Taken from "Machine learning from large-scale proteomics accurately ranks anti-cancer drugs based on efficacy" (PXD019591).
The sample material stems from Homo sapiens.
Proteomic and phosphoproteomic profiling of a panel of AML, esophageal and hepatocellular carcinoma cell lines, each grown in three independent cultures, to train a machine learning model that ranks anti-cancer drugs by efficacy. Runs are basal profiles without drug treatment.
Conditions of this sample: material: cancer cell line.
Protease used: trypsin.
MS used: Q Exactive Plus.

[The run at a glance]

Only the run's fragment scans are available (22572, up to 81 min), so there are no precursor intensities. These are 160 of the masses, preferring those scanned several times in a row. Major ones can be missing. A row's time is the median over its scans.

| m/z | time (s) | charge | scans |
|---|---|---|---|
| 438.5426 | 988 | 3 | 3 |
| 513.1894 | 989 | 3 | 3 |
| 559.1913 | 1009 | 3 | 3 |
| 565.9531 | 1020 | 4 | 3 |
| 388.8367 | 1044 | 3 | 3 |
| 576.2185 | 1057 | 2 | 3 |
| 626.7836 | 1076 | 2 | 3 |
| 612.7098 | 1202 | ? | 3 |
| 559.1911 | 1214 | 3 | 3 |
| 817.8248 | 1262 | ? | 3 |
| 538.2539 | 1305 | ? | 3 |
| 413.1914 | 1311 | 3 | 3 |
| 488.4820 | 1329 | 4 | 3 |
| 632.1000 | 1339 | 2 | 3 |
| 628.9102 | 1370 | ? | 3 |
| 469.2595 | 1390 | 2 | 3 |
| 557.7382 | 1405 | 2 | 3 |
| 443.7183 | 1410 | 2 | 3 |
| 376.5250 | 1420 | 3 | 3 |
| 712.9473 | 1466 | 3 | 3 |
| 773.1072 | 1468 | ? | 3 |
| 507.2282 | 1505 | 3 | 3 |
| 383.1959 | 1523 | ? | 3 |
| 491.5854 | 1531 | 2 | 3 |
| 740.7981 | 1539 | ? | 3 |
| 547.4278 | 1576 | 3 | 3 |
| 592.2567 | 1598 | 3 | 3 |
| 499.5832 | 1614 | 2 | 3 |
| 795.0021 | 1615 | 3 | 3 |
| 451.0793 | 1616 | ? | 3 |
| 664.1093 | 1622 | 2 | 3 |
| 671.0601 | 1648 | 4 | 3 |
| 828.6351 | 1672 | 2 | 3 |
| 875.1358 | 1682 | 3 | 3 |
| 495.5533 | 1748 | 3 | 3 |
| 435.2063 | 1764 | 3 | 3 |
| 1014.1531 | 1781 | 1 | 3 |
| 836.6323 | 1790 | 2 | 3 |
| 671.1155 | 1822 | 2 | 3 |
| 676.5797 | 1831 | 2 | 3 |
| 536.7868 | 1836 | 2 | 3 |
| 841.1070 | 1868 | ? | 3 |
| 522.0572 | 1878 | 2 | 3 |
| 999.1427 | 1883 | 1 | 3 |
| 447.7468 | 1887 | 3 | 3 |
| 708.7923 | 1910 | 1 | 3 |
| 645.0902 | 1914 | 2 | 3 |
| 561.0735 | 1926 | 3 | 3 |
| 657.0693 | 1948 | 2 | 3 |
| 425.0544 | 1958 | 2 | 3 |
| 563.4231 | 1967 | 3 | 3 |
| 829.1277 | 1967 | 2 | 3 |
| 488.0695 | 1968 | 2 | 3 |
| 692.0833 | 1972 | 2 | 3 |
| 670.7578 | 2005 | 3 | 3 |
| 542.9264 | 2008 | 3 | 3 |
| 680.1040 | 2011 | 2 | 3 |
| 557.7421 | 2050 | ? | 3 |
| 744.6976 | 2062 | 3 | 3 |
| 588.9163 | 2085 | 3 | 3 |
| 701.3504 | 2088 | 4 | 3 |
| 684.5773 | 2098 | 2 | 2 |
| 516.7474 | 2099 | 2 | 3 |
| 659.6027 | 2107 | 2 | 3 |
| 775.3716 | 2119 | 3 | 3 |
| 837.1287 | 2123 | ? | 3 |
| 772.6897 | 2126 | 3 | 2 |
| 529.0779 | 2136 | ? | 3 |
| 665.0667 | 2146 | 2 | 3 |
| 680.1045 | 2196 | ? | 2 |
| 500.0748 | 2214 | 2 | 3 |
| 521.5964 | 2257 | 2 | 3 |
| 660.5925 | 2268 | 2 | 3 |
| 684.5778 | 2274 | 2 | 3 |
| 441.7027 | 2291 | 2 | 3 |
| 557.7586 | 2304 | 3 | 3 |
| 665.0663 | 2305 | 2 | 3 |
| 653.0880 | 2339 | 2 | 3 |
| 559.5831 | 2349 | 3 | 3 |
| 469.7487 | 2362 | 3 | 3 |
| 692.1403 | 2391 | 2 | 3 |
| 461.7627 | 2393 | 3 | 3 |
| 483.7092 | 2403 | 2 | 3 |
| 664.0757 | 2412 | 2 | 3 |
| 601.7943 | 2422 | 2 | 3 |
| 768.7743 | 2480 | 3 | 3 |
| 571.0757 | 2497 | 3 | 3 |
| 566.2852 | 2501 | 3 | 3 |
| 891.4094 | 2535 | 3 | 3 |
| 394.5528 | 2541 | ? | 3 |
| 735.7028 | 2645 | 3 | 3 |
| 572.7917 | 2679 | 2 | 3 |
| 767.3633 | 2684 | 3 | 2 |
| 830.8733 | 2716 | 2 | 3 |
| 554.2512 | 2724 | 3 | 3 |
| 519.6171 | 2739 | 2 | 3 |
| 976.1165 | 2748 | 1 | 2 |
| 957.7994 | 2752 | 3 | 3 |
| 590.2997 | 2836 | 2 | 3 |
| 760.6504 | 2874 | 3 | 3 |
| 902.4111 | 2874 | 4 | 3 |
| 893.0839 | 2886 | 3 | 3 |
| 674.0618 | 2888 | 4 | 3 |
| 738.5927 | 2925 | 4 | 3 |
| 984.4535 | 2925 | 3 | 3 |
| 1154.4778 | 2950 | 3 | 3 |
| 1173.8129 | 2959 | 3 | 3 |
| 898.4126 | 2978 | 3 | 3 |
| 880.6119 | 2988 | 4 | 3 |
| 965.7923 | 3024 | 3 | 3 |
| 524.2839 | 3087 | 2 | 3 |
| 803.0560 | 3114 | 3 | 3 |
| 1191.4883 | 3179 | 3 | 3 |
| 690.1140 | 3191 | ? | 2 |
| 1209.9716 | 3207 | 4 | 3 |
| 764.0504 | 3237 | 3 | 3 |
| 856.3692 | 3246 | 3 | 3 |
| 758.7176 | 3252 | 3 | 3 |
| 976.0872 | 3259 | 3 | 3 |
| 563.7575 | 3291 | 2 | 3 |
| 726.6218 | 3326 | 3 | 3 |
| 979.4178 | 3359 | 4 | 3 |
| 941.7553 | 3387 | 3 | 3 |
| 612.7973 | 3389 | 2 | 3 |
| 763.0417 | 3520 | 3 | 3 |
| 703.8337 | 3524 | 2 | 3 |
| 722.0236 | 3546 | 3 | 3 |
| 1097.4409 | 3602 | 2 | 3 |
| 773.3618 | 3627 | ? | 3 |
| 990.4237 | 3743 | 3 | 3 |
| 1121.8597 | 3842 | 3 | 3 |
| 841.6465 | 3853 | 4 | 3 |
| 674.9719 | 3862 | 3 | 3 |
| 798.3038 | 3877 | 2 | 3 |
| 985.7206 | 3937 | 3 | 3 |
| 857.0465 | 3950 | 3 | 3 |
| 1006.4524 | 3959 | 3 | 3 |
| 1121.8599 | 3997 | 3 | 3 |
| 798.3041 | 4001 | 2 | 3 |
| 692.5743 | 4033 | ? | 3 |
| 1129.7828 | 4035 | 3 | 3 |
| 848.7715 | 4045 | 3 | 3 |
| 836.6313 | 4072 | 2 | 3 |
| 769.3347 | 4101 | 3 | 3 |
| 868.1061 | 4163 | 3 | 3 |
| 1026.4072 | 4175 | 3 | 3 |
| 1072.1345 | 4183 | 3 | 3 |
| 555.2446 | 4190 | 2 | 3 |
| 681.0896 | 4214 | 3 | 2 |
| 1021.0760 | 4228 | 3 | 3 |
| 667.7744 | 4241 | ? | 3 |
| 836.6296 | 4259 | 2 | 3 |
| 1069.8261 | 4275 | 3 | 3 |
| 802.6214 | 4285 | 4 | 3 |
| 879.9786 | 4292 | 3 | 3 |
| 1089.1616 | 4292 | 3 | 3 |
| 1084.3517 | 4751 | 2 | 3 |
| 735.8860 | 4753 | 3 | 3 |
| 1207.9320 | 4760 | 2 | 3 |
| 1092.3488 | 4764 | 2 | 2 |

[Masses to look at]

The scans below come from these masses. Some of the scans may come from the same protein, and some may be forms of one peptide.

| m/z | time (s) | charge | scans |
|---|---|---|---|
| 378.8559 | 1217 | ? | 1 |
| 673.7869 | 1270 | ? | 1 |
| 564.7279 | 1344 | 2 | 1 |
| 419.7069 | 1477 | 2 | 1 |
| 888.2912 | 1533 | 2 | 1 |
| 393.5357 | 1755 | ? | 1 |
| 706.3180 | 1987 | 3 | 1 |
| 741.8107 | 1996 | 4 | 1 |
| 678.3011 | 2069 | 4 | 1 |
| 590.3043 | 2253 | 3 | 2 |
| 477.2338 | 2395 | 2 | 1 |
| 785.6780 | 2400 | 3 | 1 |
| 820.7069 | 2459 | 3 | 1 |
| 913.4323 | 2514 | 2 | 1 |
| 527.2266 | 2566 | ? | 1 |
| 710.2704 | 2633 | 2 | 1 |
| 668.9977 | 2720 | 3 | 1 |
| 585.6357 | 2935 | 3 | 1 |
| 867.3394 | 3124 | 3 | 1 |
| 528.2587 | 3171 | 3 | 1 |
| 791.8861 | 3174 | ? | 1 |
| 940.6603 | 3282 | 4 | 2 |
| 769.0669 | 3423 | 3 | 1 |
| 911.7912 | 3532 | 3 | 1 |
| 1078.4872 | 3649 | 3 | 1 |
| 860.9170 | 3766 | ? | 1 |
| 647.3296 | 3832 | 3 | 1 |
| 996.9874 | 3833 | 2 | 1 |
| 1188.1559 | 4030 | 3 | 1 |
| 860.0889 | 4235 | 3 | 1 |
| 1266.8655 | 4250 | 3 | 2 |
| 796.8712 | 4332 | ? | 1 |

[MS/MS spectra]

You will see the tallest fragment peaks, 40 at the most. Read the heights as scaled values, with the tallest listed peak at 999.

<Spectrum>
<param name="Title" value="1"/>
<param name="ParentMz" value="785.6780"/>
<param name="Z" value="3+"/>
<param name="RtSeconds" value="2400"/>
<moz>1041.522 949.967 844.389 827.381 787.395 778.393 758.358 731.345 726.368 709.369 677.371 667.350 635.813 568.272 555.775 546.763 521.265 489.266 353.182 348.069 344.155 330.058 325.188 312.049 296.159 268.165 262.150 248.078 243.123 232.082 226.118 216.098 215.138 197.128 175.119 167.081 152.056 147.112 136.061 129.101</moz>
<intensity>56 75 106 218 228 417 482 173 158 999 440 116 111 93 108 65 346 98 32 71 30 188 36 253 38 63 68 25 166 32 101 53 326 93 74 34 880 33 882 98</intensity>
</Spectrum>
Proposed peptide: ELAGNTSS(ph)PPLS(ph)PGRPSPM(ox)QR
Estimated confidence: favoured, 65%
Could also be: ELAGNTS(ph)SPPLS(ph)PGRPSPM(ox)QR - outside chance, 10%; ELAGNT(ph)SSPPLS(ph)PGRPSPM(ox)QR - outside chance, 10%
The peaks do not settle the modification site.
Source protein: BCL11 transcription factor A (BCL11A, Q9H165)
Peaks accounted for under the best match:
y(1) 175.12
y(6) 731.35
y(9) 1041.52
y(9)^2+ 521.27
y(13)^2+ 758.36
y(6)-CH4SO 667.35
y(9)-CH4SO^2+ 489.27
y(10)-H3PO4^2+ 555.78
y(13)-H3PO4^2+ 709.37
b(3)-H2O 296.16
b(4)-H2O 353.18
b(6)-H2O 568.27
a(2) 215.14
internal AGNT 344.16

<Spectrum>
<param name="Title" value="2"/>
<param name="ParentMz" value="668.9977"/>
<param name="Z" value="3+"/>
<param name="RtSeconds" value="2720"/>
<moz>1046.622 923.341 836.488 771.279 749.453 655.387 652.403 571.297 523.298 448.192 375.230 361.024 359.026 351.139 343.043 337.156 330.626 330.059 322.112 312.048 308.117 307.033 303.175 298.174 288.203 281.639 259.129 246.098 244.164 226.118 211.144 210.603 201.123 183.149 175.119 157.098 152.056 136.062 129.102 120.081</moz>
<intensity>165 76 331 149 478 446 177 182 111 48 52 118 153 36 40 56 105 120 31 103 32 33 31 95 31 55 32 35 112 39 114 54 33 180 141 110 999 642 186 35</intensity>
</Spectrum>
Proposed peptide: HGSS(ph)PPQSTPLSPPPLTPK
Estimated confidence: favoured, 75%
Could also be: HGS(ph)SPPQSTPLSPPPLTPK - outside chance, 20%
The peaks do not settle the modification site.
Source protein: Dedicator of cytokinesis protein 5 (DOCK5, Q9H7D0)
Peaks accounted for under the best match:
y(2) 244.16
y(6) 652.40
y(7) 749.45
y(7)^2+ 375.23
y(8) 836.49
y(10) 1046.62
b(6)^2+ 322.11
b(7) 771.28
y(1)-H2O 129.10
b(4)-H3PO4 351.14
b(5)-H3PO4 448.19
b(7)-H3PO4^2+ 337.16
internal PLS 298.17

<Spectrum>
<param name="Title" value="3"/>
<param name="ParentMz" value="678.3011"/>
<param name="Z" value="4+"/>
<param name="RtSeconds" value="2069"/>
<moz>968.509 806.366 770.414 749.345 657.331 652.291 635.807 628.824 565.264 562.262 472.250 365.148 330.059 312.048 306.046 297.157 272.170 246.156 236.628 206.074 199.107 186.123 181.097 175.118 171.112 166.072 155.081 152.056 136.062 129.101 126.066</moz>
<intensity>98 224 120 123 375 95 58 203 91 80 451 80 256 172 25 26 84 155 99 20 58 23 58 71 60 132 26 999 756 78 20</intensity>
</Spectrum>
Proposed peptide: (pyro)-QKSS(ph)PVNNHHS(ph)PGQTPTLGQPEAR
Estimated confidence: outside chance, 25%
Could also be: (pyro)-QKSS(ph)PVNNHHSPGQT(ph)PTLGQPEAR - outside chance, 20%; (pyro)-QKSSPVNNHHS(ph)PGQT(ph)PTLGQPEAR - outside chance, 20%; (pyro)-QKS(ph)SPVNNHHS(ph)PGQTPTLGQPEAR - outside chance, 10%
The peaks do not settle the modification site.
Source protein: Centrosomal protein of 170 kDa (CEP170, Q5SW79) (or a close relative), if the peptide is right
Peaks accounted for under the best match:
y(1) 175.12
y(2) 246.16
y(4) 472.25
y(4)^2+ 236.63
y(6) 657.33
y(7) 770.41
y(9) 968.51
b(3)-H2O^2+ 155.08

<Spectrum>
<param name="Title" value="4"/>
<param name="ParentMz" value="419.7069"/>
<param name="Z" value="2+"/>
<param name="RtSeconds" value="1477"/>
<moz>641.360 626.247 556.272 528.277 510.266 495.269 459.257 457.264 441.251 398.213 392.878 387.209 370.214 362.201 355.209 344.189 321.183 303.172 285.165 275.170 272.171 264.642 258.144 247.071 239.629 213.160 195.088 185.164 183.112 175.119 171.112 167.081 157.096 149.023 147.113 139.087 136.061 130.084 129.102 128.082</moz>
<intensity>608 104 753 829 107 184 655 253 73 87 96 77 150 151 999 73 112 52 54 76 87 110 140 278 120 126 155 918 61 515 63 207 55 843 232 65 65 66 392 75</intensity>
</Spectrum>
Proposed peptide: VIS(ph)PSQK
Estimated confidence: secure, 99%
Source protein: Putative Polycomb group protein ASXL2 (ASXL2, Q76L83)
Peaks accounted for:
y(1) 147.11
y(2) 275.17
y(3) 362.20
y(4) 459.26
y(5) 626.25
b(2) 213.16
y(1)-H2O 129.10
y(1)-NH3 130.08
y(2)-NH3 258.14
y(3)-H2O 344.19
y(4)-H2O 441.25
y(5)-H3PO4 528.28
y(5)-H3PO4^2+ 264.64
y(6)-H3PO4 641.36
y(6)-H3PO4^2+ 321.18
a(2) 185.16

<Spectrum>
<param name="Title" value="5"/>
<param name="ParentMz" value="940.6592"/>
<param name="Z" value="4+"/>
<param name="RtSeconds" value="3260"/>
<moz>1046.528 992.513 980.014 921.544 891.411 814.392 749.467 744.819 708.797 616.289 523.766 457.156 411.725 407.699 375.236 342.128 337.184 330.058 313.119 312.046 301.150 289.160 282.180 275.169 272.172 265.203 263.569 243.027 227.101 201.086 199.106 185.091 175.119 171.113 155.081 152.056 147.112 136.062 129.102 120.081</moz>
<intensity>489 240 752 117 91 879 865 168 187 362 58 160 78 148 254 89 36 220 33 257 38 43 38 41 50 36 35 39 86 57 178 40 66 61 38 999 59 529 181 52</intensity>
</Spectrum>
Proposed peptide: SKPSS(ph)PVVSEKEFNLDDNIPEDDS(ph)GVPTPEDAGK
Estimated confidence: outside chance, 15%
Could also be: S(ph)KPSS(ph)PVVSEKEFNLDDNIPEDDSGVPTPEDAGK - outside chance, 10%; S(ph)KPSSPVVSEKEFNLDDNIPEDDS(ph)GVPTPEDAGK - outside chance, 10%; SKPSS(ph)PVVS(ph)EKEFNLDDNIPEDDSGVPTPEDAGK - outside chance, 5%
The peaks do not settle the modification site.
Source protein: SAM and SH3 domain-containing protein 3 (SASH3, O75995), if the peptide is right
Peaks accounted for under the best match:
y(1) 147.11
y(3) 275.17
y(6) 616.29
y(8) 814.39
y(8)^2+ 407.70
y(1)-H2O 129.10
b(2)-NH3 199.11
internal PED 342.13
internal PEDD 457.16
Imm-F 120.08

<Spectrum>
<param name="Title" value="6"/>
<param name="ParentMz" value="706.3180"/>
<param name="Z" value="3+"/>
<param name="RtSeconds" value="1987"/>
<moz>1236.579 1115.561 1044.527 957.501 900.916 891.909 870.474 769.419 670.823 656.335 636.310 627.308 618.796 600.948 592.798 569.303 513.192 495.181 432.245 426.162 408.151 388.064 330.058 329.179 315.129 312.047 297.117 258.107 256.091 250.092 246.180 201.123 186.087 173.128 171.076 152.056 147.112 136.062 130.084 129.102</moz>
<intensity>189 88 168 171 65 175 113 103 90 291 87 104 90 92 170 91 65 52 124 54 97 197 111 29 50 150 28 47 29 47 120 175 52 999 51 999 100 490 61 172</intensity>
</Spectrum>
Proposed peptide: SIQGSSTSSS(ph)ASSTLSHGEVK
Estimated confidence: favoured, 80%
Could also be: SIQGSSTSS(ph)SASSTLSHGEVK - outside chance, 10%
The peaks do not settle the modification site.
Source protein: Disco-interacting protein 2 homolog B (DIP2B, Q9P265)
Peaks accounted for under the best match:
y(1) 147.11
y(2) 246.18
y(4) 432.25
y(5) 569.30
y(6) 656.34
y(7) 769.42
y(9) 957.50
y(10) 1044.53
y(11) 1115.56
b(2) 201.12
b(3) 329.18
y(1)-H2O 129.10
y(1)-NH3 130.08
y(12)-H3PO4^2+ 592.80
y(13)-H3PO4^2+ 636.31
a(2) 173.13
internal QG 186.09

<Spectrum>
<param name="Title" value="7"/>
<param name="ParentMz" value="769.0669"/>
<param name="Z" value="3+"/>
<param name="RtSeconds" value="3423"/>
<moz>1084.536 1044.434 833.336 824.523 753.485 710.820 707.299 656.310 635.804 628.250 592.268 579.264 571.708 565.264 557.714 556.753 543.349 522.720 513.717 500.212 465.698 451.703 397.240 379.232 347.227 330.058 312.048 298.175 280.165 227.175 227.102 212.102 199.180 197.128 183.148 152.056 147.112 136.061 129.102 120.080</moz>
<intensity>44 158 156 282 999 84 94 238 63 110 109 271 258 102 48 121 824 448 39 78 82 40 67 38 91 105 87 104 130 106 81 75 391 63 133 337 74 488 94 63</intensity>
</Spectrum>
Proposed peptide: LLPEVHEDGS(ph)PNLAPIPVTVK
Estimated confidence: probable, 90%
Source protein: Nuclear factor of activated T-cells, cytoplasmic 1 (NFATC1, O95644)
Peaks accounted for:
y(1) 147.11
y(3) 347.23
y(5) 543.35
y(7) 753.49
y(8) 824.52
b(2) 227.18
y(1)-H2O 129.10
b(12)-H3PO4^2+ 635.80
a(2) 199.18
internal PVT-H2O 280.17
internal PVT 298.18
internal APIP 379.23
internal PVTV 397.24
internal PEVHE 592.27
internal PEVHED 707.30

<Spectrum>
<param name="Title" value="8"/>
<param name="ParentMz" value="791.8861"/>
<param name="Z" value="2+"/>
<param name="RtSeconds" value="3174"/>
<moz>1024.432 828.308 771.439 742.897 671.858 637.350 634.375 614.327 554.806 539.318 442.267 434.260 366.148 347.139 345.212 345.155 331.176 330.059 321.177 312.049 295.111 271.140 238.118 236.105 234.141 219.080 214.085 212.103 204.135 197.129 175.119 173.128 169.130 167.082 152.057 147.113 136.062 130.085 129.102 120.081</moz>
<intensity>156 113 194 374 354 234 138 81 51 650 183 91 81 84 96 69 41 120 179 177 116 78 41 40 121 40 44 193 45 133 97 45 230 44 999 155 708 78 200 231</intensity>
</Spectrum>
Proposed peptide: AAS(ph)FQNLHSLLSSK
Estimated confidence: secure, 99%
Source protein: Uncharacterized protein KIAA1614 (KIAA1614, Q5VZ46)
Peaks accounted for:
y(1) 147.11
y(2) 234.14
y(3) 321.18
y(4) 434.26
y(6) 634.38
y(7) 771.44
y(11)^2+ 637.35
y(1)-H2O 129.10
y(1)-NH3 130.09
y(10)-H2O^2+ 554.81
y(12)-H3PO4^2+ 671.86
b(3)-H3PO4 212.10
precursor-H3PO4^2+ 742.90
Imm-F 120.08

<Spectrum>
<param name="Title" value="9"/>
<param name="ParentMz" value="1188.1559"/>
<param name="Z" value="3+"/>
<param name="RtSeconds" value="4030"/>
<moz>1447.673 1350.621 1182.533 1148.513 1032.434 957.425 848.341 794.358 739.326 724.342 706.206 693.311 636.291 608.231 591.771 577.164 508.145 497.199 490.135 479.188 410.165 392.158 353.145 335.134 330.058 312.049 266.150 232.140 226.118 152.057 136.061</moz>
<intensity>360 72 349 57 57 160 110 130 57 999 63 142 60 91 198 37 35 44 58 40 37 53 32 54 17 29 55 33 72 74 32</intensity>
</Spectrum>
Proposed peptide: (pyro)-QAS(ph)TGSELC(cam)SPSPGSGSFGEEPPAPQYTGPFC(cam)GR
Estimated confidence: favoured, 70%
Could also be: (pyro)-QAST(ph)GSELC(cam)SPSPGSGSFGEEPPAPQYTGPFC(cam)GR - outside chance, 20%
The peaks do not settle the modification site.
Source protein: SAM and SH3 domain-containing protein 3 (SASH3, O75995)
Peaks accounted for under the best match:
y(2) 232.14
y(5) 636.29
y(6) 693.31
y(7) 794.36
y(8) 957.43
y(10) 1182.53
y(10)^2+ 591.77
y(12) 1350.62
y(13) 1447.67
y(13)^2+ 724.34
b(5) 508.15
b(4)-H3PO4 353.15
b(5)-H3PO4 410.17
b(5)-H2O 490.14
b(6)-H3PO4 497.20
b(6)-H2O 577.16
b(7)-H2O 706.21
b(8)-H3PO4 739.33
internal PQ 226.12
internal PPA 266.15

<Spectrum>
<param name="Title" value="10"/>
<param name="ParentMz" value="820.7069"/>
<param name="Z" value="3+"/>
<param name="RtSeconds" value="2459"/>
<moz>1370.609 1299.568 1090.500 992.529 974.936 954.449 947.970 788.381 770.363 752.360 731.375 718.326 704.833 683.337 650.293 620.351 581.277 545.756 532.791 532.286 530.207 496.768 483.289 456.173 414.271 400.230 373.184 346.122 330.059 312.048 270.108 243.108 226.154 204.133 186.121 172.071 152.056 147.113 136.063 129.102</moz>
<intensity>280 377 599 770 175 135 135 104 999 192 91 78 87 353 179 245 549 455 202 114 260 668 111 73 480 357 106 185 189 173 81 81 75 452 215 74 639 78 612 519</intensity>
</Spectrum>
Proposed peptide: KPGDGEVSPSTEDAPFQHS(ph)PLGK
Estimated confidence: secure, 99%
Source protein: Germinal-center associated nuclear protein (MCM3AP, O60318)
Peaks accounted for:
y(1) 147.11
y(2) 204.13
y(4) 414.27
y(5) 581.28
y(6) 718.33
y(9) 1090.50
y(9)^2+ 545.76
b(2) 226.15
b(7) 683.34
b(8) 770.36
b(10) 954.45
b(13) 1299.57
b(13)^2+ 650.29
b(14) 1370.61
y(1)-H2O 129.10
y(5)-H3PO4 483.29
y(6)-H3PO4 620.35
y(9)-H3PO4 992.53
y(9)-H3PO4^2+ 496.77
y(10)-H3PO4^2+ 532.29
y(13)-H3PO4^2+ 704.83
b(8)-H2O 752.36
b(19)-H3PO4^2+ 974.94
internal PGD 270.11
internal TED 346.12
internal PFQ 373.18
internal PGDGE 456.17
internal PSTED 530.21

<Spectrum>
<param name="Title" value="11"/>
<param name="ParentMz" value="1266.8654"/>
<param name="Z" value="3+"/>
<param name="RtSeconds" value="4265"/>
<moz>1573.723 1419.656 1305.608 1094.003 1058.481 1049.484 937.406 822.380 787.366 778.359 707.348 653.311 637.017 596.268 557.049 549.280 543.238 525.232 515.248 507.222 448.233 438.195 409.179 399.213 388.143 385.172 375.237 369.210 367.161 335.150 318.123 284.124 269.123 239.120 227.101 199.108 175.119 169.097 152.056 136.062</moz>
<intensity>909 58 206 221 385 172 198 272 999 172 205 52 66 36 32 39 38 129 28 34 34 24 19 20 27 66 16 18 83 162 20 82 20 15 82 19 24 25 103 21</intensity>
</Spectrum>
Proposed peptide: LAS(ph)PS(ph)GS(ph)TSSGLEVVAPEGTSAPGGGPGTLDDSATIC(cam)R
Estimated confidence: outside chance, 15%
Could also be: LASPS(ph)GS(ph)TSS(ph)GLEVVAPEGTSAPGGGPGTLDDSATIC(cam)R - outside chance, 15%; LASPS(ph)GS(ph)TS(ph)SGLEVVAPEGTSAPGGGPGTLDDSATIC(cam)R - outside chance, 15%; LAS(ph)PS(ph)GST(ph)SSGLEVVAPEGTSAPGGGPGTLDDSATIC(cam)R - outside chance, 10%
The peaks do not settle the modification site.
Source protein: Transcription intermediary factor 1-beta (TRIM28, Q13263), if the peptide is right
Peaks accounted for under the best match:
y(1) 175.12
y(2) 335.15
y(3) 448.23
y(4) 549.28
y(6) 707.35
y(7) 822.38
y(8) 937.41
y(12) 1305.61
y(12)^2+ 653.31
y(14) 1419.66
y(16) 1573.72
y(16)^2+ 787.37
y(22)^2+ 1058.48
y(23)^2+ 1094.00
y(2)-NH3 318.12
y(11)-NH3^2+ 596.27
y(16)-H2O^2+ 778.36
y(22)-H2O^2+ 1049.48
internal AP 169.10
internal PE-CO 199.11
internal PE 227.10
internal PGGG 269.12
internal PEG 284.12
internal PGTL 369.21
internal PEGT 385.17
internal PEGTSA 543.24

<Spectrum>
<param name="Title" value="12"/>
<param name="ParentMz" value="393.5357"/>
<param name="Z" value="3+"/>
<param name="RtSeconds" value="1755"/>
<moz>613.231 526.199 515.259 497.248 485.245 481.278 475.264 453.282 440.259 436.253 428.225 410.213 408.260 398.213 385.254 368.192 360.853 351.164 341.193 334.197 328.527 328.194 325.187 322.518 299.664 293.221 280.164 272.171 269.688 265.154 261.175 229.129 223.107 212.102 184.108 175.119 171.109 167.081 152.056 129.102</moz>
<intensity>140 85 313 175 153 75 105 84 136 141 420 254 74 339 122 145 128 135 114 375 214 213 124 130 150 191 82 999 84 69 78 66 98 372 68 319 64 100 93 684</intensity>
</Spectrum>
Proposed peptide: IKPNLSSS(ph)PR
Estimated confidence: probable, 90%
Could also be: IKPNLSS(ph)SPR - outside chance, 5%
The peaks do not settle the modification site.
Source protein: Isoform 3 of Ligand-dependent corepressor (LCOR, Q96JN0-3)
Peaks accounted for under the best match:
y(1) 175.12
y(2) 272.17
y(4) 526.20
y(5) 613.23
b(4) 453.28
y(3)-H3PO4 341.19
y(4)-H3PO4 428.23
y(5)-H3PO4 515.26
b(4)-NH3 436.25
internal PNL 325.19

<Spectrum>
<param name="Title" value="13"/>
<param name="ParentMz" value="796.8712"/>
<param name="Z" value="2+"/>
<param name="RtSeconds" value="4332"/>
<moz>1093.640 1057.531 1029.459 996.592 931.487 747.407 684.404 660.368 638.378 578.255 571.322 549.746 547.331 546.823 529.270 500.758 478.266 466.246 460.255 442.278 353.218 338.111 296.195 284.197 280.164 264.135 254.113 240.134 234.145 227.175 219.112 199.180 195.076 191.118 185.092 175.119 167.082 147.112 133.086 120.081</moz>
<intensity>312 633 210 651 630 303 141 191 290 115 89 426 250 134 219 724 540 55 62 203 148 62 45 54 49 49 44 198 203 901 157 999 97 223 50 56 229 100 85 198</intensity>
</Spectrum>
Proposed peptide: LLLGS(ph)PSSLS(ph)PFSK
Estimated confidence: secure, 98%
Source protein: BCL11 transcription factor A (BCL11A, Q9H165)
Peaks accounted for:
y(1) 147.11
y(2) 234.15
y(4) 478.27
y(9) 1029.46
b(2) 227.18
y(4)-H2O 460.26
y(6)-H3PO4 660.37
y(7)-H3PO4 747.41
y(9)-H3PO4 931.49
y(9)-H3PO4^2+ 466.25
y(10)-H3PO4^2+ 549.75
y(11)-H3PO4^2+ 578.26
a(2) 199.18
internal PS-H2O 167.08
internal PS 185.09
internal LLG 284.20
internal LGS(ph) 338.11
Imm-F 120.08

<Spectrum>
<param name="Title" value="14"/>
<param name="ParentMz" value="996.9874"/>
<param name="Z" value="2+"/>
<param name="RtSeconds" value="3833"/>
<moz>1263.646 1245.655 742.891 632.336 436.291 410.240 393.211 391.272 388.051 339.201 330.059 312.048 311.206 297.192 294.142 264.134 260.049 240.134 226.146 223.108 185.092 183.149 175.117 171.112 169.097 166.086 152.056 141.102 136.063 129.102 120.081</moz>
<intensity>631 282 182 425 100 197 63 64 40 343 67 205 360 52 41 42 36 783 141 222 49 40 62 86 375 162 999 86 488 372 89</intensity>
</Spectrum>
Proposed peptide: KPPLPSSAS(ph)ESSLPAAVAGF
Estimated confidence: outside chance, 20%
Could also be: KPPLPSS(ph)ASESSLPAAVAGF - outside chance, 20%; KPPLPS(ph)SASESSLPAAVAGF - outside chance, 15%; KPPLPSSASES(ph)SLPAAVAGF - outside chance, 15%
The peaks do not settle the modification site.
Source protein: PML-RARA-regulated adapter molecule 1 (PRAM1, Q96QH2), if the peptide is right
Peaks accounted for under the best match:
y(1) 166.09
y(2) 223.11
y(3) 294.14
y(4) 393.21
y(7) 632.34
b(4) 436.29
b(13)-H3PO4 1263.65
internal PAA 240.13
internal PAAV 339.20
internal PAAVA 410.24
Imm-F 120.08

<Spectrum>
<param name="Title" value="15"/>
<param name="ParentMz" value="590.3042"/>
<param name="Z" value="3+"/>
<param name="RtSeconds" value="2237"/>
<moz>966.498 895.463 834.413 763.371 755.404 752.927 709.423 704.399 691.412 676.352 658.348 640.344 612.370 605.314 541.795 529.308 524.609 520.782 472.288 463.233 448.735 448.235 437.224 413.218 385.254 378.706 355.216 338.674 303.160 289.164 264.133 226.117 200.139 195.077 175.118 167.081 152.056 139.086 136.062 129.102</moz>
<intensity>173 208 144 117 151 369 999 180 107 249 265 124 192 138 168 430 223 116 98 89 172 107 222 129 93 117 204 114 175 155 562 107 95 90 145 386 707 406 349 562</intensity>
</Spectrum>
Proposed peptide: S(ph)PPGAAASAAAKPPPLSAK
Estimated confidence: probable, 90%
Source protein: Interferon regulatory factor 2-binding protein 2 (IRF2BP2, Q7Z5L9)
Peaks accounted for:
y(6) 612.37
y(7) 709.42
y(7)^2+ 355.22
y(16)^2+ 704.40
y(17)^2+ 752.93
y(1)-H2O 129.10
y(2)-H2O 200.14
y(7)-H2O 691.41
b(2)-H3PO4 167.08
b(3)-H3PO4 264.13
b(6)-H3PO4 463.23
b(10)-H3PO4 763.37
b(11)-H3PO4 834.41
internal PGA 226.12

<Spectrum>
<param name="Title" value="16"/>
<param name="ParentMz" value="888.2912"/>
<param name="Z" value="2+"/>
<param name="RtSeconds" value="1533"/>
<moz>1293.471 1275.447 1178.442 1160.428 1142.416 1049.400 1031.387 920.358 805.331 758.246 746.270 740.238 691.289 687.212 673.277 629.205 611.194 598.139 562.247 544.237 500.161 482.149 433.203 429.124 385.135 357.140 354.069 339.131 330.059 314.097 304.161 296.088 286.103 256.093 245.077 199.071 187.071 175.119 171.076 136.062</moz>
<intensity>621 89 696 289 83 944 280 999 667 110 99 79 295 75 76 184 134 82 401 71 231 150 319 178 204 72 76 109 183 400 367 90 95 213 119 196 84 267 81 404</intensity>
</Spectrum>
Proposed peptide: ADS(ph)EDEEDNEEEER
Estimated confidence: secure, 99%
Source protein: RRP12-like protein (RRP12, Q5JTH9)
Peaks accounted for:
y(1) 175.12
y(2) 304.16
y(3) 433.20
y(4) 562.25
y(5) 691.29
y(6) 805.33
y(7) 920.36
y(8) 1049.40
y(9) 1178.44
y(10) 1293.47
b(2) 187.07
b(3) 354.07
b(5) 598.14
y(4)-H2O 544.24
y(5)-H2O 673.28
y(8)-H2O 1031.39
y(9)-H2O 1160.43
y(10)-H2O 1275.45
y(12)-H3PO4^2+ 746.27
b(3)-H3PO4 256.09
b(4)-H3PO4 385.14
b(5)-H3PO4 500.16
b(6)-H3PO4 629.21
b(7)-H3PO4 758.25
internal ED 245.08

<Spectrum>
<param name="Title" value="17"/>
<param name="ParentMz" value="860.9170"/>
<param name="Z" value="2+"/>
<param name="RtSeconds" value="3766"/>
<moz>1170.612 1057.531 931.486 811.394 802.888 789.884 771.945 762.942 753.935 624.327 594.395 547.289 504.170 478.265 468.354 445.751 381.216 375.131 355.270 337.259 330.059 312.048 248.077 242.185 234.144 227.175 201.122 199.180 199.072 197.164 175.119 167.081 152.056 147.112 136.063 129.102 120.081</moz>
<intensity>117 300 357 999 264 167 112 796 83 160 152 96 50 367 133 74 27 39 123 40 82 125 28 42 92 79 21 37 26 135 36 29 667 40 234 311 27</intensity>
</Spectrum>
Against scan 13, the neutral mass is about 128.09 Da heavier. The peaks in common include scan 13's y(1), y(2) and y(4). Shifted by that mass: that scan's b(2) to 355.27 (b(3) here).
Proposed peptide: KLLLGS(ph)PSSLS(ph)PFSK
Estimated confidence: probable, 90%
Could also be: KLLLGS(ph)PSS(ph)LSPFSK - outside chance, 5%
The peaks do not settle the modification site.
Source protein: BCL11 transcription factor A (BCL11A, Q9H165)
Peaks accounted for under the best match:
y(1) 147.11
y(2) 234.14
y(3) 381.22
y(4) 478.27
b(2) 242.19
b(3) 355.27
b(4) 468.35
y(1)-H2O 129.10
y(5)-H3PO4 547.29
y(9)-H3PO4 931.49
b(3)-H2O 337.26
b(6)-H3PO4 594.40
Imm-F 120.08

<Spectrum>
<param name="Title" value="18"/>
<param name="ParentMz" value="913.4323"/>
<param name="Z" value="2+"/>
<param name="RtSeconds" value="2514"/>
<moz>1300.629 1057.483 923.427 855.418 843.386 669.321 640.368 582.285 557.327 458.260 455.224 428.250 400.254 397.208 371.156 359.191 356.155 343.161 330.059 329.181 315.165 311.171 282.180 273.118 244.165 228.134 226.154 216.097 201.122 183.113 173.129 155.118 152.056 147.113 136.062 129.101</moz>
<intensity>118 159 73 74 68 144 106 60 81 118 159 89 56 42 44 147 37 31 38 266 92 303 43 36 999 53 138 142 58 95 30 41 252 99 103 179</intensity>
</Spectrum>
Proposed peptide: LSQVSDSVSGQT(ph)VVDPK
Estimated confidence: probable, 85%
Could also be: LSQVSDSVS(ph)GQTVVDPK - outside chance, 5%; LSQVSDS(ph)VSGQTVVDPK - outside chance, 5%
The peaks do not settle the modification site.
Source protein: Pre-mRNA-processing factor 6 (PRPF6, O94906)
Peaks accounted for under the best match:
y(1) 147.11
y(2) 244.17
y(3) 359.19
y(4) 458.26
y(5) 557.33
y(8) 923.43
b(2) 201.12
b(3) 329.18
b(4) 428.25
y(1)-H2O 129.10
y(2)-H2O 226.15
y(6)-H3PO4 640.37
y(13)-H3PO4 1300.63
b(2)-H2O 183.11
b(3)-H2O 311.17
a(2) 173.13
a(4) 400.25
internal SQ 216.10
internal QV 228.13
internal SGQ 273.12
internal SQV 315.17

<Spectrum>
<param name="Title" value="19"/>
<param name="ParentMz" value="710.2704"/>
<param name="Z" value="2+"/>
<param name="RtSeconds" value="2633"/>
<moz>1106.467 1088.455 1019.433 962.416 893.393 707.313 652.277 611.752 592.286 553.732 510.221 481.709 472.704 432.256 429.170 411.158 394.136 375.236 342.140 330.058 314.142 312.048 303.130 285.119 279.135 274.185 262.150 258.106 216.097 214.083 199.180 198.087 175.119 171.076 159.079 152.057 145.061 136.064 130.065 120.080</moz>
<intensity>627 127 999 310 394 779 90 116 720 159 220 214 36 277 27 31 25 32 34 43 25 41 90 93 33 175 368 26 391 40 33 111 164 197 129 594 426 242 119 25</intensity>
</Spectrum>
Proposed peptide: SGASGS(ph)WDC(cam)GLSR
Estimated confidence: secure, 99%
Source protein: Docking protein 1 (DOK1, Q99704)
Peaks accounted for:
y(1) 175.12
y(2) 262.15
y(3) 375.24
y(4) 432.26
y(5) 592.29
y(6) 707.31
y(7) 893.39
b(2) 145.06
b(3) 216.10
b(4) 303.13
y(8)-H3PO4 962.42
y(8)-H3PO4^2+ 481.71
y(9)-H3PO4 1019.43
y(9)-H3PO4^2+ 510.22
y(10)-H3PO4 1106.47
y(10)-H3PO4^2+ 553.73
b(3)-H2O 198.09
b(4)-H2O 285.12
b(5)-H2O 342.14
b(6)-H3PO4 429.17

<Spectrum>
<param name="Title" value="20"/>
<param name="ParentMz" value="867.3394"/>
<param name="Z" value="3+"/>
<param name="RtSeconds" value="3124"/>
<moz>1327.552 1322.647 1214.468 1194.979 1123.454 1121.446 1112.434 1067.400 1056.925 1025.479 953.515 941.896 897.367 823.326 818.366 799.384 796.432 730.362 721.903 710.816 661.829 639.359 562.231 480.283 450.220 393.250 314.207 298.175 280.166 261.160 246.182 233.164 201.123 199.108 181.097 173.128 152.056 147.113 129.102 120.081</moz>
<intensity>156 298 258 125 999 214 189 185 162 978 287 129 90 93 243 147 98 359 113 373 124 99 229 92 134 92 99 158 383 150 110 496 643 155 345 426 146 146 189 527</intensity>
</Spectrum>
Proposed peptide: LFEDDDS(ph)NEKLFDEEEDSSEK
Estimated confidence: secure, 99%
Source protein: 17S U2 SnRNP complex component HTATSF1 (HTATSF1, O43719)
Peaks accounted for:
y(1) 147.11
y(4) 450.22
y(7) 823.33
y(9) 1067.40
y(10) 1214.47
y(11) 1327.55
b(2) 261.16
y(1)-H2O 129.10
y(16)-H3PO4^2+ 941.90
y(18)-H3PO4^2+ 1056.93
y(19)-H3PO4^2+ 1121.45
y(20)-H3PO4^2+ 1194.98
a(2) 233.16
Imm-F 120.08

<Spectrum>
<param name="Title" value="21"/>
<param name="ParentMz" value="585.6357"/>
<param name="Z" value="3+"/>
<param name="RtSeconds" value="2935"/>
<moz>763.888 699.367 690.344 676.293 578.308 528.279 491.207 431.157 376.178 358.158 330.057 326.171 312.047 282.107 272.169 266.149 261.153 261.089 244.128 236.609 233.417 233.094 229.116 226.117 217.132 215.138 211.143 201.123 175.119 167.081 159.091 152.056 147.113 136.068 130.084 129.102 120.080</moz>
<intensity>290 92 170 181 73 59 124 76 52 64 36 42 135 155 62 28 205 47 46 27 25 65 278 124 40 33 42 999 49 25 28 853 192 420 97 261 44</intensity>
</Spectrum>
Proposed peptide: DLEIERPILGQN(deam)DNK
Estimated confidence: probable, 95%
Source protein: Protein NDRG3 (NDRG3, Q9UGV2)
Peaks accounted for:
y(1) 147.11
y(2) 261.15
y(3) 376.18
y(4) 491.21
y(6) 676.29
y(10)^2+ 578.31
y(12)^2+ 699.37
y(13)^2+ 763.89
b(2) 229.12
b(3) 358.16
y(1)-H2O 129.10
y(1)-NH3 130.08
y(2)-NH3 244.13
a(2) 201.12
internal PI 211.14

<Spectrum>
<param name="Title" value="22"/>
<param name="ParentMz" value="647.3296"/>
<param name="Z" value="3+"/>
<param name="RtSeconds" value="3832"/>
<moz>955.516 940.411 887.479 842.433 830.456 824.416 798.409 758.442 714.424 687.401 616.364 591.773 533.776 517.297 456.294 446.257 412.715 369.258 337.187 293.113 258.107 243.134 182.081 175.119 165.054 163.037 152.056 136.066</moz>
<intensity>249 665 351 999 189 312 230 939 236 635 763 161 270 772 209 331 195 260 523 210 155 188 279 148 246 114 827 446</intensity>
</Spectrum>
Proposed peptide: RVLSTS(ph)TDLEAAVADALK
Estimated confidence: uncertain, 50%
Could also be: RVLST(ph)STDLEAAVADALK - outside chance, 30%; RVLSTST(ph)DLEAAVADALK - outside chance, 10%; RVLS(ph)TSTDLEAAVADALK - outside chance, 10%
The peaks do not settle the modification site.
Source protein: CLIP-associating protein 1 (CLASP1, Q7Z460)
Peaks accounted for under the best match:
y(4) 446.26
y(5) 517.30
y(6) 616.36
y(7) 687.40
y(8) 758.44
y(9) 887.48
b(3) 369.26
b(4) 456.29
b(8) 940.41
b(10)^2+ 591.77
b(8)-H3PO4 842.43
b(9)-H3PO4 955.52
internal LE 243.13
internal ADA 258.11

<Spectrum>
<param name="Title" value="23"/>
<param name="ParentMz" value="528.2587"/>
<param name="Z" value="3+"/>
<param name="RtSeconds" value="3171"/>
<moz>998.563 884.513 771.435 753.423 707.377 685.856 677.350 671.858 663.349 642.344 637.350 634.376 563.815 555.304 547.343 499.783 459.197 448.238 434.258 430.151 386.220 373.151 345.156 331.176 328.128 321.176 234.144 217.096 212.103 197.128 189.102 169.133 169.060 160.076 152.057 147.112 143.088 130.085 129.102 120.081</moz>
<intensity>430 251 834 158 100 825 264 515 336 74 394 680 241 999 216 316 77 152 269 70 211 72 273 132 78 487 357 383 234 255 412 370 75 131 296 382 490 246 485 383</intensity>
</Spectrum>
The same neutral mass as scan 8, in a different charge state and at about the same time. Recurring here: that scan's y(1), y(2), y(3), y(4), y(6), y(7) and y(11)^2+.
Proposed peptide: AAS(ph)FQNLHSLLSSK
Estimated confidence: secure, 99%
Source protein: Uncharacterized protein KIAA1614 (KIAA1614, Q5VZ46)
Peaks accounted for:
y(1) 147.11
y(2) 234.14
y(3) 321.18
y(4) 434.26
y(5) 547.34
y(6) 634.38
y(7) 771.44
y(7)^2+ 386.22
y(8) 884.51
y(9) 998.56
y(9)^2+ 499.78
y(10)^2+ 563.82
y(11)^2+ 637.35
y(1)-H2O 129.10
y(1)-NH3 130.09
y(7)-H2O 753.42
y(10)-NH3^2+ 555.30
y(12)-H3PO4^2+ 671.86
y(13)-H3PO4^2+ 707.38
b(3)-H3PO4 212.10
Imm-F 120.08

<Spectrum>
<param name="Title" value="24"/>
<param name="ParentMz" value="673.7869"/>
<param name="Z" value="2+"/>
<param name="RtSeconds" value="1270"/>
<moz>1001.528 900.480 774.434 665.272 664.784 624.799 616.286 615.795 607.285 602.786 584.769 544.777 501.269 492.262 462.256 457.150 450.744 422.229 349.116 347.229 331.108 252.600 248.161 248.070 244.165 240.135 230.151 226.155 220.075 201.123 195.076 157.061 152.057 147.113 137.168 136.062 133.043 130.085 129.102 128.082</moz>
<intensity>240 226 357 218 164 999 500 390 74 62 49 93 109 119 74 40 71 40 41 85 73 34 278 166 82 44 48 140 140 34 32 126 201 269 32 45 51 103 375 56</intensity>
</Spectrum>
Proposed peptide: C(cam)STGS(ph)PSKDVTK
Estimated confidence: secure, 99%
Source protein: Centrosomal protein of 170 kDa (CEP170, Q5SW79)
Peaks accounted for:
y(1) 147.11
y(2) 248.16
y(3) 347.23
y(4) 462.26
y(7) 774.43
b(2) 248.07
b(3) 349.12
y(1)-H2O 129.10
y(1)-NH3 130.09
y(2)-H2O 230.15
y(8)-H3PO4^2+ 422.23
y(9)-H3PO4 900.48
y(9)-H3PO4^2+ 450.74
y(10)-H3PO4 1001.53
y(10)-H3PO4^2+ 501.27
y(11)-H3PO4^2+ 544.78
y(11)-H2O^2+ 584.77
b(3)-H2O 331.11
a(1) 133.04
a(2) 220.08
precursor-H3PO4^2+ 624.80
precursor-H2O^2+ 664.78
precursor-NH3^2+ 665.27
internal VT 201.12

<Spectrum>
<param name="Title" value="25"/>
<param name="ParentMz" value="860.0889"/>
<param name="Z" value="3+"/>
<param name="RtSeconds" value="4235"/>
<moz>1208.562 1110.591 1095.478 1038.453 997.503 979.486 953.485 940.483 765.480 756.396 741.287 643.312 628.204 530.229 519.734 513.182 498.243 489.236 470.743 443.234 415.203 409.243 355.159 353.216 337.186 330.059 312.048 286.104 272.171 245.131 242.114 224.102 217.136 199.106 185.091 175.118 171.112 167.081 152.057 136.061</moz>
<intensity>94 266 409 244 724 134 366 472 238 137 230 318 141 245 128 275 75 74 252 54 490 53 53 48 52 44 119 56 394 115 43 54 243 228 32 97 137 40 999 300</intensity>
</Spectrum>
Proposed peptide: MLPTPIGTNSGTSLLGPSLLDGNS(ph)R
Estimated confidence: probable, 90%
Source protein: Protein cramped-like (CRAMP1, Q96RY5)
Peaks accounted for:
y(1) 175.12
y(4) 513.18
y(5) 628.20
y(6) 741.29
y(9) 1038.45
y(9)^2+ 519.73
y(10) 1095.48
y(11) 1208.56
b(2) 245.13
b(4) 443.23
y(4)-H3PO4 415.20
y(5)-H3PO4 530.23
y(6)-H3PO4 643.31
y(7)-H3PO4 756.40
y(9)-H3PO4 940.48
y(9)-H3PO4^2+ 470.74
y(10)-H3PO4 997.50
y(11)-H3PO4 1110.59
a(2) 217.14
internal PS-H2O 167.08
internal IG 171.11
internal PS 185.09
internal PT 199.11
internal GPS-H2O 224.10
internal GPS 242.11
internal LPTP 409.24

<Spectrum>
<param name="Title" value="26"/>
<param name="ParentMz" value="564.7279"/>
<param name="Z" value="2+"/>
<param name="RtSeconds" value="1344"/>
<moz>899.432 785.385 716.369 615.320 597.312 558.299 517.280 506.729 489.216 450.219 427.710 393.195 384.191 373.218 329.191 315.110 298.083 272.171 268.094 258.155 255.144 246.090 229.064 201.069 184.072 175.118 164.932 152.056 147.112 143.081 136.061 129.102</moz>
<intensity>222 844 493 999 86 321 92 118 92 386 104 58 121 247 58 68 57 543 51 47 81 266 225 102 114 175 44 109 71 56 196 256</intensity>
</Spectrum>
Proposed peptide: MNS(ph)TGGQTPR
Estimated confidence: secure, 99%
Source protein: Protein IWS1 homolog (IWS1, Q96ST2)
Peaks accounted for:
y(1) 175.12
y(2) 272.17
y(3) 373.22
y(5) 558.30
y(6) 615.32
y(7) 716.37
b(2) 246.09
y(2)-NH3 255.14
y(6)-H2O 597.31
y(8)-H3PO4 785.39
y(8)-H3PO4^2+ 393.20
y(9)-H3PO4 899.43
y(9)-H3PO4^2+ 450.22
b(2)-NH3 229.06
b(3)-H3PO4 315.11

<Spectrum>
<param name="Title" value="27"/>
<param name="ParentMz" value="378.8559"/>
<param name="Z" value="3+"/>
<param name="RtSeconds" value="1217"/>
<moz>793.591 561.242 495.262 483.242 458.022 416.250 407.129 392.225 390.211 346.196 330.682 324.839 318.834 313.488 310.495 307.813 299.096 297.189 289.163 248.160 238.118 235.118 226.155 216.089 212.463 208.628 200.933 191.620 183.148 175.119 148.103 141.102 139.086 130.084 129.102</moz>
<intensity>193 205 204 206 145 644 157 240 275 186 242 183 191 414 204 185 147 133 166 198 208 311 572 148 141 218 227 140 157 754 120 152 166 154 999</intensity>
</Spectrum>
Proposed peptide: KPS(ph)PAASPATK
Estimated confidence: favoured, 65%
Could also be: KPSPAAS(ph)PATK - outside chance, 35%
The peaks do not settle the modification site.
Source protein: MICAL-like protein 1 (MICALL1, Q8N3F8)
Peaks accounted for under the best match:
y(2) 248.16
y(4) 416.25
y(4)^2+ 208.63
b(2) 226.16
b(5) 561.24
y(1)-H2O 129.10
y(1)-NH3 130.08
b(4)-H3PO4 392.23
precursor-H3PO4^3+ 346.20
internal S(ph)PAA 407.13

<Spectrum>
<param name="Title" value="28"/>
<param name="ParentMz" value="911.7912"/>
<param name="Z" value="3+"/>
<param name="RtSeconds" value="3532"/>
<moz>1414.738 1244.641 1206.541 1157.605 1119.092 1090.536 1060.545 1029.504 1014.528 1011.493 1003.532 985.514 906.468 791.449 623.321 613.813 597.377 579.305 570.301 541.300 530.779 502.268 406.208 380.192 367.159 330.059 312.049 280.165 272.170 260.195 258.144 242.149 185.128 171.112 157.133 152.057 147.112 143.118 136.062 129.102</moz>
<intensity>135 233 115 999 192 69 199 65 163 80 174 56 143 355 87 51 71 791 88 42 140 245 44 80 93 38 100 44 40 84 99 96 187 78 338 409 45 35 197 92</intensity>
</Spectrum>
Proposed peptide: AIGSS(ph)PLGSGEGLLGLSPGPN(deam)GHSHLLK
Estimated confidence: probable, 90%
Source protein: Isoform 2 of Ribonucleoprotein PTB-binding 1 (RAVER1, Q8IY67-2) (or a close relative)
Peaks accounted for:
y(1) 147.11
y(2) 260.20
y(5) 597.38
y(7) 791.45
y(8) 906.47
y(9) 1003.53
y(9)^2+ 502.27
y(10) 1060.55
y(10)^2+ 530.78
y(11) 1157.61
y(11)^2+ 579.31
y(12) 1244.64
y(14) 1414.74
y(21)^2+ 1014.53
b(2) 185.13
b(3) 242.15
b(13) 1206.54
y(1)-H2O 129.10
y(9)-H2O 985.51
y(11)-H2O^2+ 570.30
y(12)-H2O^2+ 613.81
a(2) 157.13
internal IG-CO 143.12
internal IG 171.11
internal IGS 258.14
internal PGPN(deam) 367.16

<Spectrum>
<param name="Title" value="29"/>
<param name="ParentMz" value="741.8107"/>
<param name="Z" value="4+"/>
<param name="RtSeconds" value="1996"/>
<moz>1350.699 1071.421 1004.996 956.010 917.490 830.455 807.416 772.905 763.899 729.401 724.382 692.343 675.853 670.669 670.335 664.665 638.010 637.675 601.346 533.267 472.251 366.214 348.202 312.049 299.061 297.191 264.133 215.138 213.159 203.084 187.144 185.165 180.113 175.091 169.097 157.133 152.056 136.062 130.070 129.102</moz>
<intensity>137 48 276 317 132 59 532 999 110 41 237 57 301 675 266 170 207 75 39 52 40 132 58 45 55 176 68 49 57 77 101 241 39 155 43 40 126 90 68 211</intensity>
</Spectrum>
Proposed peptide: MAES(ph)PC(cam)S(ph)PSGQQPPSPPSPDELPANVK
Estimated confidence: uncertain, 45%
Could also be: MAES(ph)PC(cam)SPS(ph)GQQPPSPPSPDELPANVK - outside chance, 10%
The peaks do not settle the modification site.
Source protein: Protein scribble homolog (SCRIB, Q14160), if the peptide is right
Peaks accounted for under the best match:
y(13) 1350.70
y(13)^2+ 675.85
y(14)^2+ 724.38
y(15)^2+ 772.91
b(2) 203.08
y(1)-H2O 129.10
y(15)-H2O^2+ 763.90
a(2) 175.09

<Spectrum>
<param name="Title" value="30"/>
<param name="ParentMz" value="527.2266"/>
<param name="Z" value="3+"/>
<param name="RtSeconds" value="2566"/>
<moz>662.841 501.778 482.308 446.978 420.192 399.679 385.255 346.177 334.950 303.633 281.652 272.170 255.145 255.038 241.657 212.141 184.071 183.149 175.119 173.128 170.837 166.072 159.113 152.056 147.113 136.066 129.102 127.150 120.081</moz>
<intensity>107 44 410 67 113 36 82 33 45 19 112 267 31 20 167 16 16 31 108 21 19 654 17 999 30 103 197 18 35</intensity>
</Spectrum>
Proposed peptide: SS(ph)PQHSLS(ph)NPLPR
Estimated confidence: uncertain, 60%
Could also be: SS(ph)PQHS(ph)LSNPLPR - outside chance, 20%; S(ph)SPQHSLS(ph)NPLPR - outside chance, 15%
The peaks do not settle the modification site.
Source protein: Serine/threonine-protein kinase tousled-like 2 (TLK2, Q86UE8)
Peaks accounted for under the best match:
y(1) 175.12
y(2) 272.17
y(3) 385.26
y(4) 482.31
y(4)^2+ 241.66
b(2) 255.04
y(2)-NH3 255.15
y(9)-H3PO4^2+ 501.78
b(6)-H3PO4^2+ 303.63

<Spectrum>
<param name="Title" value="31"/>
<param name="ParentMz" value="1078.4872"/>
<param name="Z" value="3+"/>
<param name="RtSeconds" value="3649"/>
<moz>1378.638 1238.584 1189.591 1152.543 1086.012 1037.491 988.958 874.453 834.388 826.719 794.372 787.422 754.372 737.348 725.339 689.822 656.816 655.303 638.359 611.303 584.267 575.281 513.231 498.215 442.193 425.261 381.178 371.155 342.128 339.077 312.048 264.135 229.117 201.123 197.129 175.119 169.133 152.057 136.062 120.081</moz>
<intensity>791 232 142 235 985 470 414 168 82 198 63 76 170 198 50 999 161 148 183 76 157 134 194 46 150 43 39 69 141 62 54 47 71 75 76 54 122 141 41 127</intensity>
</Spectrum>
Proposed peptide: VEPVGEDLGS(ph)PPPPADFAPEDYSSFQHIR
Estimated confidence: probable, 90%
Source protein: Nuclear factor of activated T-cells, cytoplasmic 1 (NFATC1, O95644)
Peaks accounted for:
y(1) 175.12
y(3) 425.26
y(6) 787.42
y(7) 874.45
y(9) 1152.54
y(11) 1378.64
y(11)^2+ 689.82
y(12)^2+ 725.34
y(17)^2+ 988.96
y(18)^2+ 1037.49
y(19)^2+ 1086.01
b(2) 229.12
b(6) 611.30
a(2) 201.12
internal PV-CO 169.13
internal PV 197.13
internal PED 342.13
internal PPAD 381.18
internal PPPPAD 575.28
Imm-F 120.08

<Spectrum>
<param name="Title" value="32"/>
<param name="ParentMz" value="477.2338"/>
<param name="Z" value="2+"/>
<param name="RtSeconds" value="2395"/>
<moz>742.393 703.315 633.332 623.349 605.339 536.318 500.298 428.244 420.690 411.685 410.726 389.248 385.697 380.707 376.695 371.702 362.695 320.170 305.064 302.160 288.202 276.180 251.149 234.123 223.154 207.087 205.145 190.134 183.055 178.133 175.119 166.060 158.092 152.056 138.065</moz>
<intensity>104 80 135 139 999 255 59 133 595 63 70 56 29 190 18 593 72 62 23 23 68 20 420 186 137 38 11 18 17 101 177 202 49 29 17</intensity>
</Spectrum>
Proposed peptide: LHS(ph)FTLR
Estimated confidence: uncertain, 50%
Could also be: LHS(ph)FTIR - uncertain, 50%
The I/L forms fit the peaks equally well.
Source protein: Leukocyte immunoglobulin-like receptor subfamily B member 4 (LILRB4, Q8NHJ6) (or a close relative)
Peaks accounted for under the best match:
y(1) 175.12
y(2) 288.20
y(3) 389.25
y(4) 536.32
y(5) 703.32
y(6)^2+ 420.69
b(2) 251.15
y(1)-NH3 158.09
y(5)-H3PO4 605.34
y(6)-H3PO4 742.39
y(6)-H3PO4^2+ 371.70
y(6)-H2O^2+ 411.69
b(3)-H3PO4 320.17
b(4)-H3PO4^2+ 234.12
a(2) 223.15
precursor-H3PO4^2+ 428.24
internal HS(ph) 305.06

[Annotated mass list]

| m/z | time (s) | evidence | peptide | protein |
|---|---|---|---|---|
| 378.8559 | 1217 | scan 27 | KPS(ph)PAASPATK (site uncertain) | MICALL1 |
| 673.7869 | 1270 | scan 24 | C(cam)STGS(ph)PSKDVTK | CEP170 |
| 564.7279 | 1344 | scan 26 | MNS(ph)TGGQTPR | IWS1 |
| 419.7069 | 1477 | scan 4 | VIS(ph)PSQK | ASXL2 |
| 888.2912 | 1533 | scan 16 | ADS(ph)EDEEDNEEEER | RRP12 |
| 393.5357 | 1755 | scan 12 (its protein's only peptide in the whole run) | IKPNLSSS(ph)PR (site uncertain) | LCOR (rests on one peptide) |
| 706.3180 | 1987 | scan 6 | SIQGSSTSSS(ph)ASSTLSHGEVK (site uncertain) | DIP2B |
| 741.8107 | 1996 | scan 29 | MAES(ph)PC(cam)S(ph)PSGQQPPSPPSPDELPANVK (only a guess) | SCRIB, if the peptide is right |
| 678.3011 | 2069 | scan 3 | (pyro)-QKSS(ph)PVNNHHS(ph)PGQTPTLGQPEAR (only a guess) | CEP170 (or a close relative), if the peptide is right |
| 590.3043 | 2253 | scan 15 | S(ph)PPGAAASAAAKPPPLSAK | IRF2BP2 |
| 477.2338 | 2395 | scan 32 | LHS(ph)FTLR (I or L uncertain) | LILRB4 (or a close relative) |
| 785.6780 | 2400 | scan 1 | ELAGNTSS(ph)PPLS(ph)PGRPSPM(ox)QR (site uncertain) | BCL11A |
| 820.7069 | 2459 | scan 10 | KPGDGEVSPSTEDAPFQHS(ph)PLGK | MCM3AP |
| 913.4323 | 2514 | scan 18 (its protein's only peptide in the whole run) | LSQVSDSVSGQT(ph)VVDPK (site uncertain) | PRPF6 (rests on one peptide) |
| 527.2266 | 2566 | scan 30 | SS(ph)PQHSLS(ph)NPLPR (site uncertain) | TLK2 |
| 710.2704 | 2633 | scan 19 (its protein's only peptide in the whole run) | SGASGS(ph)WDC(cam)GLSR | DOK1 (rests on one peptide) |
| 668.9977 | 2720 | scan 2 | HGSS(ph)PPQSTPLSPPPLTPK (site uncertain) | DOCK5 |
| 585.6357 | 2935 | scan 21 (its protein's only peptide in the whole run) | DLEIERPILGQN(deam)DNK | NDRG3 (rests on one peptide) |
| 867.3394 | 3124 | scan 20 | LFEDDDS(ph)NEKLFDEEEDSSEK | HTATSF1 |
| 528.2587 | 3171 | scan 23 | AAS(ph)FQNLHSLLSSK | KIAA1614 |
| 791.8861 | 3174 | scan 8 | AAS(ph)FQNLHSLLSSK | KIAA1614 |
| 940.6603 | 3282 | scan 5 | SKPSS(ph)PVVSEKEFNLDDNIPEDDS(ph)GVPTPEDAGK (only a guess) | SASH3, if the peptide is right |
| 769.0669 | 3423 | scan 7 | LLPEVHEDGS(ph)PNLAPIPVTVK | NFATC1 |
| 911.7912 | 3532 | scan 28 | AIGSS(ph)PLGSGEGLLGLSPGPN(deam)GHSHLLK | RAVER1 (or a close relative) |
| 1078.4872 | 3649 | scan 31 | VEPVGEDLGS(ph)PPPPADFAPEDYSSFQHIR | NFATC1 |
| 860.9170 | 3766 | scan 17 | KLLLGS(ph)PSSLS(ph)PFSK (site uncertain) | BCL11A |
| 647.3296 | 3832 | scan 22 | RVLSTS(ph)TDLEAAVADALK (site uncertain) | CLASP1 |
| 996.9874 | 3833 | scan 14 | KPPLPSSAS(ph)ESSLPAAVAGF (only a guess) | PRAM1, if the peptide is right |
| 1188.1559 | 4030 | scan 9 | (pyro)-QAS(ph)TGSELC(cam)SPSPGSGSFGEEPPAPQYTGPFC(cam)GR (site uncertain) | SASH3 |
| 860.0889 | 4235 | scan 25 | MLPTPIGTNSGTSLLGPSLLDGNS(ph)R | CRAMP1 |
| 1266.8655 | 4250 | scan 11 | LAS(ph)PS(ph)GS(ph)TSSGLEVVAPEGTSAPGGGPGTLDDSATIC(cam)R (only a guess) | TRIM28, if the peptide is right |
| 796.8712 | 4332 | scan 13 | LLLGS(ph)PSSLS(ph)PFSK | BCL11A |

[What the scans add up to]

- Scans 1, 13 and 17: 3 peptides of BCL11 transcription factor A (BCL11A, Q9H165). These scans cover residues 321-341 and 620-634 of its 835 residues.
- Scans 7 and 31: 2 peptides of Nuclear factor of activated T-cells, cytoplasmic 1 (NFATC1, O95644). These scans cover residues 350-378 and 894-914 of its 943 residues.